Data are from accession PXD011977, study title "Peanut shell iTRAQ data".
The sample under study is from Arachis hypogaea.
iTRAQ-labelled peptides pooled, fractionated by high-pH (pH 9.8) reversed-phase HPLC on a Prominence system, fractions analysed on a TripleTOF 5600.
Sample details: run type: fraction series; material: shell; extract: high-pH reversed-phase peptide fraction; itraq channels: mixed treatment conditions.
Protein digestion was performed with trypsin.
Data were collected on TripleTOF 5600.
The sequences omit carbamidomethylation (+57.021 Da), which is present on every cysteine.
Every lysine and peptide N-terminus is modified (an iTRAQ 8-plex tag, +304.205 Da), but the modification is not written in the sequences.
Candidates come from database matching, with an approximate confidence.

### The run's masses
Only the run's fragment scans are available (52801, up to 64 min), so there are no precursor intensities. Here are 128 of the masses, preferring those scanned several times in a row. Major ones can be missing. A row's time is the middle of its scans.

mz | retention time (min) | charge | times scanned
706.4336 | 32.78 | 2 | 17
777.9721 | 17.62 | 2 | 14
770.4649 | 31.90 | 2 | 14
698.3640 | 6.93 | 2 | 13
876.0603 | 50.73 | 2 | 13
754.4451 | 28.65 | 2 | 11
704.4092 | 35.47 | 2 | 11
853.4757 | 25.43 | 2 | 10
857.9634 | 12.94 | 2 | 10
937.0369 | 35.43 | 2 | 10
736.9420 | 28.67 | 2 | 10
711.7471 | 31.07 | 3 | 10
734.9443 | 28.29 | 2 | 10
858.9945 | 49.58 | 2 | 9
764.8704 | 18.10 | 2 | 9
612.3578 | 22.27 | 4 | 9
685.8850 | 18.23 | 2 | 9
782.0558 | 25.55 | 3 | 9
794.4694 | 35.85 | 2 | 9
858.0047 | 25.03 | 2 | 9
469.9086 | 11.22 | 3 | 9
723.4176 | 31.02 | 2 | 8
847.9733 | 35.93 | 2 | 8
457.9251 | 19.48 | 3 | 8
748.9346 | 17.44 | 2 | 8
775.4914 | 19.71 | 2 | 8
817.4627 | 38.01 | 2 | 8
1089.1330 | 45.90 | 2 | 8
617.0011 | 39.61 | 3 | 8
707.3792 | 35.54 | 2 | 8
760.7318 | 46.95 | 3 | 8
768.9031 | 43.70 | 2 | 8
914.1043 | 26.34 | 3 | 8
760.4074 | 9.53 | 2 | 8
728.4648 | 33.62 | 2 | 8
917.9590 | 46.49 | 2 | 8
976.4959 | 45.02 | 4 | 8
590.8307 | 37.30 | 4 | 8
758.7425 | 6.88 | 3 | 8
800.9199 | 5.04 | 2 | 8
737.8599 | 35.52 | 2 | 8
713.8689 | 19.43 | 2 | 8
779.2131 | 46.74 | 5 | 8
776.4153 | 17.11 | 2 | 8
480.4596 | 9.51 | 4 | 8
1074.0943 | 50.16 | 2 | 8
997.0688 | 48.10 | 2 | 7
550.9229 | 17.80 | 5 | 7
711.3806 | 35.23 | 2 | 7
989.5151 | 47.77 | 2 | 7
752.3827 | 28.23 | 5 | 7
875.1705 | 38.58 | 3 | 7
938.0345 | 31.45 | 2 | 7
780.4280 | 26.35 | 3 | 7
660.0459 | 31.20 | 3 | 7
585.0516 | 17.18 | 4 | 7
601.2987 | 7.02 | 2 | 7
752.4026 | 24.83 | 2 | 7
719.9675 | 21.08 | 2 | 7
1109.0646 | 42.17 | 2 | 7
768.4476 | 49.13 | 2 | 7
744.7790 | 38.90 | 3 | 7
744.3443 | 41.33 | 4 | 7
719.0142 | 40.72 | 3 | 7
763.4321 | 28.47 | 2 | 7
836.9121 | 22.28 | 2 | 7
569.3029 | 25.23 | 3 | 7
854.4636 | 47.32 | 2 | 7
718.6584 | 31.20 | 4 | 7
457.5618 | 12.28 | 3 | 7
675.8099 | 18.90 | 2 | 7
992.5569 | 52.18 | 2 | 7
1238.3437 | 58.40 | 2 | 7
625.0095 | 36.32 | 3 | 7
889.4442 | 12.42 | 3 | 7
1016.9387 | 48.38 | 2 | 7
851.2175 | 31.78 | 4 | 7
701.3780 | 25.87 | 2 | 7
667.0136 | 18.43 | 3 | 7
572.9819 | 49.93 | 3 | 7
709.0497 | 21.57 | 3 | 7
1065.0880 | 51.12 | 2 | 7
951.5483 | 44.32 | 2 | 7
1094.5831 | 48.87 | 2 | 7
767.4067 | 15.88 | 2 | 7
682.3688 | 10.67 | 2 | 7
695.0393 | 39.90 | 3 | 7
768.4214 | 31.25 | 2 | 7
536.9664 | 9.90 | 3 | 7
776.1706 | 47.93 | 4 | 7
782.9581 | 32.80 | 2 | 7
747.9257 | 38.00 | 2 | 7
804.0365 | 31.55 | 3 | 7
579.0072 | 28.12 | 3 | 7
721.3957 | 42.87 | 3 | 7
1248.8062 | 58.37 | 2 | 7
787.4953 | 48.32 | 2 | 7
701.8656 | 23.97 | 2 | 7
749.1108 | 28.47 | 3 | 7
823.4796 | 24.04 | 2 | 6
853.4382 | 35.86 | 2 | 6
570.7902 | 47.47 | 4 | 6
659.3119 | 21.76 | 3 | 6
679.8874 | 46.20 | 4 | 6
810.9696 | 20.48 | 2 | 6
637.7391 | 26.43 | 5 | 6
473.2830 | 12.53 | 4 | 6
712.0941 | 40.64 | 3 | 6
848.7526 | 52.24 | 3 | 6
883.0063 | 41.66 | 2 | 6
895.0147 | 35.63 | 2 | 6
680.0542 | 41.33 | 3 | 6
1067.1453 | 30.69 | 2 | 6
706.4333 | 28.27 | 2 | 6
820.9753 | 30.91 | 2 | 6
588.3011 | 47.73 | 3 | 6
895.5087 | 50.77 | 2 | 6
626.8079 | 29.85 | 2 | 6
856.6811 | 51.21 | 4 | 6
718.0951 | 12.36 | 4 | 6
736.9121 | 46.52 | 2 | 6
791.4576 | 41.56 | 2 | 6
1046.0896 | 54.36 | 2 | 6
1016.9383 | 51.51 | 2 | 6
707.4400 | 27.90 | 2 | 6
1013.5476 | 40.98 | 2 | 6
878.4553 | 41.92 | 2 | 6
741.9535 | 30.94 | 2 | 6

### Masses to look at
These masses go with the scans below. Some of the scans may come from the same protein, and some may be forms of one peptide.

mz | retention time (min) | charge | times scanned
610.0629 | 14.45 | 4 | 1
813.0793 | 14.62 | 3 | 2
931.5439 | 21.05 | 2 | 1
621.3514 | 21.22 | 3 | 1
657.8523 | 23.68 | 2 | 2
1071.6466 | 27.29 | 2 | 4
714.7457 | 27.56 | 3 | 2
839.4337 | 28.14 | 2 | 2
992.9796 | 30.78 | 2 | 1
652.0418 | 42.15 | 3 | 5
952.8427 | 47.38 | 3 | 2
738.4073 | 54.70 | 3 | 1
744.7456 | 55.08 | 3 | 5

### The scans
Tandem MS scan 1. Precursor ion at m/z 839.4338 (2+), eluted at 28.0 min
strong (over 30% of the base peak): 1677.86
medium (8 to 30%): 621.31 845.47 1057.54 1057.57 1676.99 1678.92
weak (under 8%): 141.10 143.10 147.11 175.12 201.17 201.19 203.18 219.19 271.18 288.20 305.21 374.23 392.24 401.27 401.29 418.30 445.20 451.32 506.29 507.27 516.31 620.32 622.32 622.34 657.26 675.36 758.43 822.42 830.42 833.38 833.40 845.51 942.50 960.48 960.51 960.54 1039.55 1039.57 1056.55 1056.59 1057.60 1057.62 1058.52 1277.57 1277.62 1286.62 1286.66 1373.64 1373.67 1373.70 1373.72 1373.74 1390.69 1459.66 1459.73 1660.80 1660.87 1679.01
Ranked matches:
1. SDNQNGNNELLR | near certain
Source protein: Small acidic protein-like domain-containing protein (Ahy_B02g060220, A0A445AI12)
Ion assignments: 175.12 y1 | 271.18 y2-NH3 | 288.20 y2 | 392.24 b1 | 401.29 y3 | 507.27 b2 | 621.31 b3 | 758.43 y6 | 830.42 precursor-H2O++ | 1039.55 y9-H2O | 1057.54 y9 | 1277.57 b9 | 1286.62 y11 | 1373.64 b10-NH3 | 1677.86 precursor

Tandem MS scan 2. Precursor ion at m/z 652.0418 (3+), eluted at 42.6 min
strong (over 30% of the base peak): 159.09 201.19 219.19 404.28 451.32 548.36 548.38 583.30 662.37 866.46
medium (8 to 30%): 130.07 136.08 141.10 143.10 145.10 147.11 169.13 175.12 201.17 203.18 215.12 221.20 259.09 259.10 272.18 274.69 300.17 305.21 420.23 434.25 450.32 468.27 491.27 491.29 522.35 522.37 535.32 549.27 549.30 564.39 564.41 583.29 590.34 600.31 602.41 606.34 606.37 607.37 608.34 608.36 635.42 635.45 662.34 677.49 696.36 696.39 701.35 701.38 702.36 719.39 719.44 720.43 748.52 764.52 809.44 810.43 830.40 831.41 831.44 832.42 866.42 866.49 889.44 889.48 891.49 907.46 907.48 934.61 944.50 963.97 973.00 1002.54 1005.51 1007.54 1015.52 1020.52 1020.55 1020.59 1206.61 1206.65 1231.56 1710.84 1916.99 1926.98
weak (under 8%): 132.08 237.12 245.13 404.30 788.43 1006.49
Ranked matches:
1. EGVESTIWLLAK | near certain
Source protein: Lipoxygenase (Pnlox3, Q4JME6)
Ion assignments: 159.09 imm. W | 305.21 whole tag | 434.25 b1 | 451.32 y1 | 491.27 b2 | 522.35 y2 | 590.34 b3 | 635.45 y3 | 701.38 b4-H2O | 719.39 b4 | 748.52 y4 | 889.44 b6-H2O | 907.46 b6 | 934.61 y5 | 1002.54 b7-H2O | 1020.55 b7 | 1206.61 b8

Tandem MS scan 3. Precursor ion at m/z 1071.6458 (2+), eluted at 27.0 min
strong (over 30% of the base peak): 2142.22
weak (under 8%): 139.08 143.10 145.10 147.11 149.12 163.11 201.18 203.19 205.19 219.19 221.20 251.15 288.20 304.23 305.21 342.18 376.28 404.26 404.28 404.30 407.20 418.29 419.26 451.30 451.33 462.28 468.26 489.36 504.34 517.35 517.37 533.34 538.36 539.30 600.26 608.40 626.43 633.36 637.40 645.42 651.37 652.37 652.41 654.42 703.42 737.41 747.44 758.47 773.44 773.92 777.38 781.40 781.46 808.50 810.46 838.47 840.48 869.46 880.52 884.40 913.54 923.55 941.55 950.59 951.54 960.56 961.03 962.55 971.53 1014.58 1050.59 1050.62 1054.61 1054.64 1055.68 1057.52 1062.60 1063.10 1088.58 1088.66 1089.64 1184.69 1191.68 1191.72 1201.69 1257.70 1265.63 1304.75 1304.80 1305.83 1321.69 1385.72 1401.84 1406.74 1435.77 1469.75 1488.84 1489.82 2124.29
Ranked matches:
1. VIHSSLIHLWNSK | near certain
Source protein: Agglutinin (Ahy_B09g099017, A0A444XSM6)
Ion assignments: 305.21 whole tag | 376.28 a1 | 404.28 b1 | 462.28 b6-H2O++ | 489.36 a2 | 517.37 b2 | 626.43 a3 | 654.42 b3 | 810.46 b5-H2O | 838.47 y4 | 923.55 b6-H2O | 1054.64 b7 | 1063.10 precursor-NH3++ | 1184.69 y7-NH3 | 1191.72 b8 | 1201.69 y7 | 1304.80 b9 | 1401.84 y9 | 1488.84 y10

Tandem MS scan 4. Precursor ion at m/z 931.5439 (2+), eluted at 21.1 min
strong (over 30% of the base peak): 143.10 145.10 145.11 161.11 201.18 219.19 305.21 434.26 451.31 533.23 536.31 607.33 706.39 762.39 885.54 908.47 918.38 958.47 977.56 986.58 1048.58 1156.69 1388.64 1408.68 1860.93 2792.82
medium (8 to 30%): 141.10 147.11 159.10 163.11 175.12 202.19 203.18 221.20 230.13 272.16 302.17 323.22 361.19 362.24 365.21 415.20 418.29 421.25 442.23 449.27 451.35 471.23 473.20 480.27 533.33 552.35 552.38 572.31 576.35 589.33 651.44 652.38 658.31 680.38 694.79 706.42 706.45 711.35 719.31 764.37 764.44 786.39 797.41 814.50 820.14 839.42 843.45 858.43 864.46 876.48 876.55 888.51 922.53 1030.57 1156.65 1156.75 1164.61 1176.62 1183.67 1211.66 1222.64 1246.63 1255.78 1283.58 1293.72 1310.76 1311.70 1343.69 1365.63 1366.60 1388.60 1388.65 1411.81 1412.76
Ranked matches:
1. GSSAVGLTAYVTK | near certain
Source protein: DNA replication licensing factor MCM4 (Ahy_A03g016326, A0A445E2W4)
Ion assignments: 272.16 int(GLT) | 362.24 b1 | 449.27 b2 | 451.31 y1 | 536.31 b3 | 589.33 b4-H2O | 607.33 b4 | 651.44 y3 | 814.50 y4 | 885.54 y5 | 922.53 precursor-H2O++ | 977.56 b8 | 986.58 y6 | 1030.57 b9-H2O | 1048.58 b9 | 1156.69 y8 | 1211.66 b10 | 1255.78 y9

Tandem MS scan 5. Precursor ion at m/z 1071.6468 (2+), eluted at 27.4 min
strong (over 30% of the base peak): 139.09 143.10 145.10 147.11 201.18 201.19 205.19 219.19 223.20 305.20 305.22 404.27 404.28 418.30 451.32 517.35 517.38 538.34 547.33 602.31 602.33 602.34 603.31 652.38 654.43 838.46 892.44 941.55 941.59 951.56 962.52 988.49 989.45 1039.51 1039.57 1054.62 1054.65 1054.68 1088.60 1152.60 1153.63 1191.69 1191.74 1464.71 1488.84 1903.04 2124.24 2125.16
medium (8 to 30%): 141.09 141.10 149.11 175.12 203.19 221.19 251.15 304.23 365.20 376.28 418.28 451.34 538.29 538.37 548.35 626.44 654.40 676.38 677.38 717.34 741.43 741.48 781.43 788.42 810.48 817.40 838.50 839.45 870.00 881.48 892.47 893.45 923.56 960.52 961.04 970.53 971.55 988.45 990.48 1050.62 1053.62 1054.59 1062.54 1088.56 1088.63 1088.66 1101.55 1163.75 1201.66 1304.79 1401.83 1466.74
The same precursor as scan 3 and at about the same time. Shared peaks include scan 3's b1, b3, b7, b8, b9, y4, y9 and y10.
Ranked matches:
1. VIHSSLIHLWNSK | near certain
Source protein: Agglutinin (Ahy_B09g099017, A0A444XSM6)
Ion assignments: 376.28 a1 | 404.28 b1 | 451.32 y1 | 517.35 b2 | 538.34 y2 | 626.44 a3 | 652.38 y3 | 654.43 b3 | 810.48 b5-H2O | 838.46 y4 | 870.00 y12++ | 923.56 b6-H2O | 941.59 b6 | 951.56 y5 | 1054.65 b7 | 1088.60 y6 | 1191.74 b8 | 1304.79 b9 | 1401.83 y9 | 1488.84 y10

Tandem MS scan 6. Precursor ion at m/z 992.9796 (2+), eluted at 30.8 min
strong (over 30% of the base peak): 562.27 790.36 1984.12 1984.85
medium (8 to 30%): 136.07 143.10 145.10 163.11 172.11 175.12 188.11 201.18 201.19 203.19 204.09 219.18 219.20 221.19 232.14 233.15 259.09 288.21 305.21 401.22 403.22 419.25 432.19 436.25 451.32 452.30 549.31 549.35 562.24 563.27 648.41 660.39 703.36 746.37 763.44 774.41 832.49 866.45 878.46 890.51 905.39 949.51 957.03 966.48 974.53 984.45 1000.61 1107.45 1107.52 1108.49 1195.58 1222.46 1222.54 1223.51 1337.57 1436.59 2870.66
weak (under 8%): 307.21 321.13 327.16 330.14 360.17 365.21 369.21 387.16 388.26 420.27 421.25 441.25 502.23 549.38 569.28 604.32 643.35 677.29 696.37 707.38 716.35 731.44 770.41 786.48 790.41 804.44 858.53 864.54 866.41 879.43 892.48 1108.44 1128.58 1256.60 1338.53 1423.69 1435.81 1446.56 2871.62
Ranked matches:
1. MLVDDAMDIDNSEGR | near certain
Source protein: DNA replication licensing factor MCM4 (Ahy_A03g016326, A0A445E2W4)
Ion assignments: 175.12 y1 | 232.14 y2 | 436.25 b1 | 648.41 b3 | 677.29 y6 | 763.44 b4 | 790.36 y7 | 878.46 b5 | 905.39 y8 | 949.51 b6 | 984.45 precursor-NH3++ | 1107.45 y10 | 1195.58 b8 | 1423.69 b10 | 1436.59 y13

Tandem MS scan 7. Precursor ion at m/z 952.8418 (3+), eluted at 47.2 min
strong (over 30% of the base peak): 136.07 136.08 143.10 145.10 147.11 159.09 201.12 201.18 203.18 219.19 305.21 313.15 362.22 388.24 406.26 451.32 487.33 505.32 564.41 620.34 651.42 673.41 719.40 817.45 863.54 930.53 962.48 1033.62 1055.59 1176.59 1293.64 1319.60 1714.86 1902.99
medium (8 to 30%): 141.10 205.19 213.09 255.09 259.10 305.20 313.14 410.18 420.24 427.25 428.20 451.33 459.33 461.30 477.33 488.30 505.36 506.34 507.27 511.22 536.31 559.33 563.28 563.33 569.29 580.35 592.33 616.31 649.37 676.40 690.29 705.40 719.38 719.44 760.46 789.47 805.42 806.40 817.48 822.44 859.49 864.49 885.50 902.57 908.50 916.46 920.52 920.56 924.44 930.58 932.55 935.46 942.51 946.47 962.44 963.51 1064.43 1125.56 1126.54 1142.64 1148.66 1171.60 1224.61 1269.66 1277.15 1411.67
Ranked matches:
1. EWVQDYVSLYYPTDNDLK | near certain
Source protein: Lipoxygenase (Pnlox3, Q4JME6)
Ion assignments: 136.07 imm. Y | 159.09 imm. W | 305.21 whole tag | 406.26 a1 | 451.32 y1 | 564.41 y2 | 620.34 b2 | 719.40 b3 | 908.50 y5 | 962.48 b5 | 1125.56 b6 | 1224.61 b7 | 1269.66 y8 | 1293.64 b8-H2O | 1714.86 y12-NH3

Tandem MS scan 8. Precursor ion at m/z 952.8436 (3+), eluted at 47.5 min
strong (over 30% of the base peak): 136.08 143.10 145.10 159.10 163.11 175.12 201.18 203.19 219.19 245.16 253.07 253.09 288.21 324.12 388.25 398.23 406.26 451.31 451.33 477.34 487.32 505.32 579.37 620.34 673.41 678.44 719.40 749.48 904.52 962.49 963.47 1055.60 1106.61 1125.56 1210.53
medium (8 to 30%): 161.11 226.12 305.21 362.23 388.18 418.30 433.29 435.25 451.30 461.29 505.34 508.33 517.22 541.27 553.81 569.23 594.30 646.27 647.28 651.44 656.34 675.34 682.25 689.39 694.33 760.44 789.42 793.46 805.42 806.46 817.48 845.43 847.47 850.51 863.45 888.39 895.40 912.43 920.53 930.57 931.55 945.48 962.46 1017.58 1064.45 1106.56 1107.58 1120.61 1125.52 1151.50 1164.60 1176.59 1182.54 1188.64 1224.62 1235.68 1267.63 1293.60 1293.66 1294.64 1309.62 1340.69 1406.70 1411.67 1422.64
The same precursor as scan 7 and at about the same time. Shared peaks include that scan's b2, b3, b5, b6, b7 and y1.
Ranked matches:
1. EWVQDYVSLYYPTDNDLK | near certain
Source protein: Lipoxygenase (Pnlox3, Q4JME6)
Ion assignments: 136.08 imm. Y | 406.26 a1 | 451.31 y1 | 553.81 y7++ | 620.34 b2 | 719.40 b3 | 793.46 y4 | 847.47 b4 | 945.48 b5-NH3 | 962.49 b5 | 1106.61 y7 | 1125.56 b6 | 1224.62 b7 | 1293.66 b8-H2O | 1294.64 b8-NH3

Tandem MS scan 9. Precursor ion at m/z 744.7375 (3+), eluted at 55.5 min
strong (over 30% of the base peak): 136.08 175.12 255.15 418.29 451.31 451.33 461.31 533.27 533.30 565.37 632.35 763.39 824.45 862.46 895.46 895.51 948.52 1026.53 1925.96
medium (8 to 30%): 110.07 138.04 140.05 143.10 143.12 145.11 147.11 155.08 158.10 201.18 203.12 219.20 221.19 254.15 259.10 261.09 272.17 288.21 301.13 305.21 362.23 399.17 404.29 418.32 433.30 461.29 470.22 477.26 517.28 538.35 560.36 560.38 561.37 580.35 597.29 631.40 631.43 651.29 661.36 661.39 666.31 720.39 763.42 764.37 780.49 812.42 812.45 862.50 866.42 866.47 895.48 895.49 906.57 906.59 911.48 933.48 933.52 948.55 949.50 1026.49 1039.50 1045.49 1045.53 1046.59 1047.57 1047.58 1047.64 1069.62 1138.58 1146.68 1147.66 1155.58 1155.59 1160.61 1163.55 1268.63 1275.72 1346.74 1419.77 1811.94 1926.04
Ranked matches:
1. LFILDYHDVFMPYVR | toss-up
Source protein: Lipoxygenase (Pnlox3, Q4JME6), if the peptide is right
Ion assignments: 110.07 imm. H | 136.08 imm. Y | 175.12 y1 | 418.29 b1 | 517.28 y4-NH3 | 565.37 b2 | 661.36 b8++ | 812.42 y6 | 906.57 b5 | 911.48 y7 | 1026.53 y8 | 1069.62 b6 | 1163.55 y9

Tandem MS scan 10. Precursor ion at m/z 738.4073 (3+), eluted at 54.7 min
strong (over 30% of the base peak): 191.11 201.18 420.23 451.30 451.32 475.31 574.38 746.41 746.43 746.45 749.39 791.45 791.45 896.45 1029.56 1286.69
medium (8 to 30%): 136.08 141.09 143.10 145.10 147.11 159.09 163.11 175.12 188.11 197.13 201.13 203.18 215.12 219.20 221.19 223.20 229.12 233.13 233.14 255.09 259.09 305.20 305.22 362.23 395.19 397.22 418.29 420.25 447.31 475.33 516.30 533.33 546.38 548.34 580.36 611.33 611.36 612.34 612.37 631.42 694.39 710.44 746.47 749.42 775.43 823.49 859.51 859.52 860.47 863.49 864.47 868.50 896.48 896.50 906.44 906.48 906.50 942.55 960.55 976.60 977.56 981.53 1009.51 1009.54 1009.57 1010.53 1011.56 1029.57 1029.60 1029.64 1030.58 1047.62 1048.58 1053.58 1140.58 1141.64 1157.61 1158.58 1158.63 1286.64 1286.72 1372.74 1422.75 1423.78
Ranked matches:
1. GIVGDITSLFDPNEK | near certain
Source protein: Photosystem II D1 processing protein-H2 (Ahy_B09g100132, A0A444XWW7)
Ion assignments: 362.23 b1 | 451.32 y1 | 475.31 b2 | 574.38 b3 | 580.36 y2 | 631.42 b4 | 694.39 y3 | 746.43 b5 | 791.45 y4 | 859.52 b6 | 906.48 y5 | 942.55 b7-H2O | 960.55 b7 | 1029.60 b8-H2O | 1422.75 b11

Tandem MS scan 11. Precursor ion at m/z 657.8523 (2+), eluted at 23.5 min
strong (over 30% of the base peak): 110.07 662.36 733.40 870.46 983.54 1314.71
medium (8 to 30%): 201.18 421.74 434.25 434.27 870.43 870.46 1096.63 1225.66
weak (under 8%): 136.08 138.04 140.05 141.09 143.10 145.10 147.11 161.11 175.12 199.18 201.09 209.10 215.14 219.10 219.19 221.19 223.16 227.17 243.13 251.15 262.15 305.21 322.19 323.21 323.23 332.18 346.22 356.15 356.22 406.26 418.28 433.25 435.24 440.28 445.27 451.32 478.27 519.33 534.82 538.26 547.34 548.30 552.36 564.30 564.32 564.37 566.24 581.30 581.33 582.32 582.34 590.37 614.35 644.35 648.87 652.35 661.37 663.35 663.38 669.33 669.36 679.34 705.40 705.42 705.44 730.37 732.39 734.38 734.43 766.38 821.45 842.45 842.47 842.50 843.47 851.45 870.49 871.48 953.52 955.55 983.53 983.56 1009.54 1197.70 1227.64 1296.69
Ranked matches:
1. ELDAHLLEA | near certain
Source protein: Bet v I/Major latex protein domain-containing protein (Ahy_B08g090255, A0A444XZY2)
Ion assignments: 110.07 imm. H | 199.18 int(LL-CO) | 201.09 y2-H2O | 209.10 int(AH) | 215.14 int(LE-CO) | 219.10 y2 | 227.17 int(LL) | 243.13 int(LE) | 305.21 whole tag | 322.19 int(AHL) | 332.18 y3 | 406.26 a1 | 434.25 b1 | 445.27 y4 | 547.34 b2 | 564.32 y5-H2O | 582.32 y5 | 644.35 b3-H2O | 662.36 b3 | 733.40 b4 | 870.46 b5 | 955.55 a6 | 983.54 b6 | 1096.63 b7 | 1225.66 b8 | 1314.71 precursor

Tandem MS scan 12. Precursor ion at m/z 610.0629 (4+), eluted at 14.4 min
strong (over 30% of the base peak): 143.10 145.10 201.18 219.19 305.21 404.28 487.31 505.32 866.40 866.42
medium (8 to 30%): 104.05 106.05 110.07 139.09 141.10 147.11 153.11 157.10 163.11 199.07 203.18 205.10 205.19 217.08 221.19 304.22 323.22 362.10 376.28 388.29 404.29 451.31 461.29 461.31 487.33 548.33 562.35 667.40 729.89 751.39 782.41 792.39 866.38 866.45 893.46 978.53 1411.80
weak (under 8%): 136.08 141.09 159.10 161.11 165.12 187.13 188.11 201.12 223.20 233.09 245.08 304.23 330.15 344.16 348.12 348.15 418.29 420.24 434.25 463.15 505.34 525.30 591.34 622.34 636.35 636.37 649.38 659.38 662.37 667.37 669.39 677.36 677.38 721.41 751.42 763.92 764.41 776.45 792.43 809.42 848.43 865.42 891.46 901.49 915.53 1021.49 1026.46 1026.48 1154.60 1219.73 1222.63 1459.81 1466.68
Ranked matches:
1. VTMDDIKDEDKES | near certain
Source protein: 50S ribosomal protein (Ahy_A09g041542, A0A445BD27)
Ion assignments: 104.05 imm. M | 106.05 y1 | 217.08 y2-H2O | 305.21 whole tag | 362.10 int(MDD) | 376.28 a1 | 404.28 b1 | 463.15 int(TMDD) | 487.31 b2-H2O | 505.34 b2 | 636.37 b3 | 649.38 y3-H2O | 667.40 y3 | 729.89 y7++ | 751.39 b4 | 763.92 b8++ | 764.41 y4-H2O | 782.41 y4 | 866.42 b5 | 893.46 y5-H2O | 1026.48 y6 | 1411.80 b7

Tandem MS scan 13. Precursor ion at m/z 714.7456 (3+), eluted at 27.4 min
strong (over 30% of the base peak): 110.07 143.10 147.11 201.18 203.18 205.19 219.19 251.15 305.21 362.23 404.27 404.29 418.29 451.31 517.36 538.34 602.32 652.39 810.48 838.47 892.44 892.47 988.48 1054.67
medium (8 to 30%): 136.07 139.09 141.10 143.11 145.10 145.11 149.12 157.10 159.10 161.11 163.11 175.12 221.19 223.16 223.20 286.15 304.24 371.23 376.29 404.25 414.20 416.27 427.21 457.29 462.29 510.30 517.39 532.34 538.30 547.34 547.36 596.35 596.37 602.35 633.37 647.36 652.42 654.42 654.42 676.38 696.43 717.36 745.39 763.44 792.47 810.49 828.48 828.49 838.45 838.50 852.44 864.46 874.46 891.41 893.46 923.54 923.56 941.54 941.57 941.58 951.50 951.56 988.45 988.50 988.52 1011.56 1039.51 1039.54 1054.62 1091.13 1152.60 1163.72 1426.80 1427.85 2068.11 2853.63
Same neutral mass as scan 3, in a different charge state and at about the same time. Recurring here: that scan's b1, b2, b3, b7 and y4.
Ranked matches:
1. VIHSSLIHLWNSK | near certain
Source protein: Agglutinin (Ahy_B09g099017, A0A444XSM6)
Ion assignments: 110.07 imm. H | 305.21 whole tag | 362.23 b4-H2O++ | 371.23 b4++ | 376.29 a1 | 404.29 b1 | 451.31 y1 | 462.29 b6-H2O++ | 517.36 b2 | 538.34 y2 | 596.37 b8++ | 652.39 y3 | 654.42 b3 | 810.48 b5-H2O | 828.49 b5 | 838.47 y4 | 923.56 b6-H2O | 941.58 b6 | 951.56 y5 | 1054.67 b7

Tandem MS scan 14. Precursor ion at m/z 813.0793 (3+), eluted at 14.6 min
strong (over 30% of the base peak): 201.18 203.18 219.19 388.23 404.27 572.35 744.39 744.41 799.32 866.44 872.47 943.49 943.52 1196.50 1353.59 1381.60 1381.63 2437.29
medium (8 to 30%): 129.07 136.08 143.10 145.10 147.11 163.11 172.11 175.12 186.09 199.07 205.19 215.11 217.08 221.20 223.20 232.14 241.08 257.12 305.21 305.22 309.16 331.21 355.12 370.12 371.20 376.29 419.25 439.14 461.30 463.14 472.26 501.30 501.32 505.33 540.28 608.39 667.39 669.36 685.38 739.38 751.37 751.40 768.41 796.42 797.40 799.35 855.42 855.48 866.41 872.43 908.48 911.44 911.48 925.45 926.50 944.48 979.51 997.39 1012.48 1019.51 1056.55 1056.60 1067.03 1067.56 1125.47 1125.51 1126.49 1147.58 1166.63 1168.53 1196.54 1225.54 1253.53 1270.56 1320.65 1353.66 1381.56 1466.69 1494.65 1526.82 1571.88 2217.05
Same neutral mass as scan 12, in a different charge state and at about the same time. Recurring here: that scan's b1, b2, b4, b5 and y3.
Ranked matches:
1. VTMDDIKDEDKES | very likely
Source protein: 50S ribosomal protein (Ahy_A09g041542, A0A445BD27)
Ion assignments: 217.08 y2-H2O | 376.29 a1 | 404.27 b1 | 505.33 b2 | 608.39 a3 | 667.39 y3 | 751.40 b4 | 866.41 b5 | 911.48 y5 | 979.51 b6 | 1166.63 b12++ | 1526.82 b8 | 1571.88 y8 | 2437.29 precursor

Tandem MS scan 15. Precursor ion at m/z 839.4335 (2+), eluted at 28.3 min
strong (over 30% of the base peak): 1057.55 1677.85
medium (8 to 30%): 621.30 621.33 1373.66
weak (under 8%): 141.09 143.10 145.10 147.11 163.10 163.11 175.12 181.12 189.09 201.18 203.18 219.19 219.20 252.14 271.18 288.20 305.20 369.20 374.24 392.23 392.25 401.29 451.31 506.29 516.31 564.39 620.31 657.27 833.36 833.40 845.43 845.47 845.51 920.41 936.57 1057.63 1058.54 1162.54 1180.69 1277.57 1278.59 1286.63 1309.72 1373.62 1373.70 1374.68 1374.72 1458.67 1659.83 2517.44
Same precursor as scan 1 and at about the same time. The peaks in common include that scan's b1, b9, y1, y2, y3, y9 and y11.
Ranked matches:
1. SDNQNGNNELLR | very likely
Source protein: Small acidic protein-like domain-containing protein (Ahy_B02g060220, A0A445AI12)
Ion assignments: 175.12 y1 | 271.18 y2-NH3 | 288.20 y2 | 392.25 b1 | 401.29 y3 | 621.33 b3 | 1057.55 y9 | 1277.57 b9 | 1286.63 y11 | 1373.62 b10-NH3 | 1677.85 precursor

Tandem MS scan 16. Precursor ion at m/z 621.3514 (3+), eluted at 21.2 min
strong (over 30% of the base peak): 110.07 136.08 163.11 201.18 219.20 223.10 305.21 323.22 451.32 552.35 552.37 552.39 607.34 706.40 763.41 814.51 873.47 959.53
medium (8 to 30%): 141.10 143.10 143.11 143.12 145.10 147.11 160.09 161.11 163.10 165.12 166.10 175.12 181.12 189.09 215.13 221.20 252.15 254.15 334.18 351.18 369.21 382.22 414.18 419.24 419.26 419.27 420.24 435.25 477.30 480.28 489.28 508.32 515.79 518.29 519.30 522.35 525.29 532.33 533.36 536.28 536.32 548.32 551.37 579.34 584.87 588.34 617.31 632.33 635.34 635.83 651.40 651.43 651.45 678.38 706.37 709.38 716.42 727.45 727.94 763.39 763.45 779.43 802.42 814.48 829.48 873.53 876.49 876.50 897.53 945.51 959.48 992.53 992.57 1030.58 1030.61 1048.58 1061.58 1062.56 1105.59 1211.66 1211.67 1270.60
Same neutral mass as scan 4, in a different charge state and at about the same time. Shared peaks include that scan's b4, b9, b10, y1 and y4.
Ranked matches:
1. GSSAVGLTAYVTK | near certain
Source protein: DNA replication licensing factor MCM4 (Ahy_A03g016326, A0A445E2W4)
Ion assignments: 136.08 imm. Y | 451.32 y1 | 518.29 b3-H2O | 552.37 y2 | 579.34 a4 | 607.34 b4 | 651.43 y3 | 706.40 b5 | 763.41 b6 | 814.51 y4 | 876.50 b7 | 1030.58 b9-H2O | 1048.58 b9 | 1211.66 b10

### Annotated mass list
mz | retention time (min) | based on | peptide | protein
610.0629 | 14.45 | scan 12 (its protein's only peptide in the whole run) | VTMDDIKDEDKES | 50S ribosomal protein (A0A445BD27) (rests on one peptide)
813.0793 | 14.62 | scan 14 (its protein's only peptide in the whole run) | VTMDDIKDEDKES | 50S ribosomal protein (A0A445BD27) (rests on one peptide)
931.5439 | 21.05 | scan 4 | GSSAVGLTAYVTK | DNA replication licensing factor MCM4 (A0A445E2W4)
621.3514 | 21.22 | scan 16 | GSSAVGLTAYVTK | DNA replication licensing factor MCM4 (A0A445E2W4)
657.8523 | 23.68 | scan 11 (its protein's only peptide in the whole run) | ELDAHLLEA | Bet v I/Major latex protein domain-containing protein (A0A444XZY2) (rests on one peptide)
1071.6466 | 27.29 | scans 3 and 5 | VIHSSLIHLWNSK | Agglutinin (A0A444XSM6)
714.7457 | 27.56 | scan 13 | VIHSSLIHLWNSK | Agglutinin (A0A444XSM6)
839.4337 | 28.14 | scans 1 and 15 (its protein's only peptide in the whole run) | SDNQNGNNELLR | Small acidic protein-like domain-containing protein (A0A445AI12) (rests on one peptide)
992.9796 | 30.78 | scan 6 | MLVDDAMDIDNSEGR | DNA replication licensing factor MCM4 (A0A445E2W4)
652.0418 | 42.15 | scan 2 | EGVESTIWLLAK | Pnlox3
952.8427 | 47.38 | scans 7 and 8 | EWVQDYVSLYYPTDNDLK | Pnlox3
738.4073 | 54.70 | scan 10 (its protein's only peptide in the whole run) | GIVGDITSLFDPNEK | Photosystem II D1 processing protein-H2 (A0A444XWW7) (rests on one peptide)
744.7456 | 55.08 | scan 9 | LFILDYHDVFMPYVR (only a guess) | Pnlox3, if the peptide is right

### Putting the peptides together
- Scans 2, 7 and 8: 2 peptides of Lipoxygenase (Pnlox3, Q4JME6). These scans cover residues 497-508 and 648-665 of its 863 residues. Scan 9 may belong here too.
- Scans 4, 6 and 16: 2 peptides of DNA replication licensing factor MCM4 (Ahy_A03g016326, A0A445E2W4). These scans cover residues 392-406 and 507-519 of its 839 residues.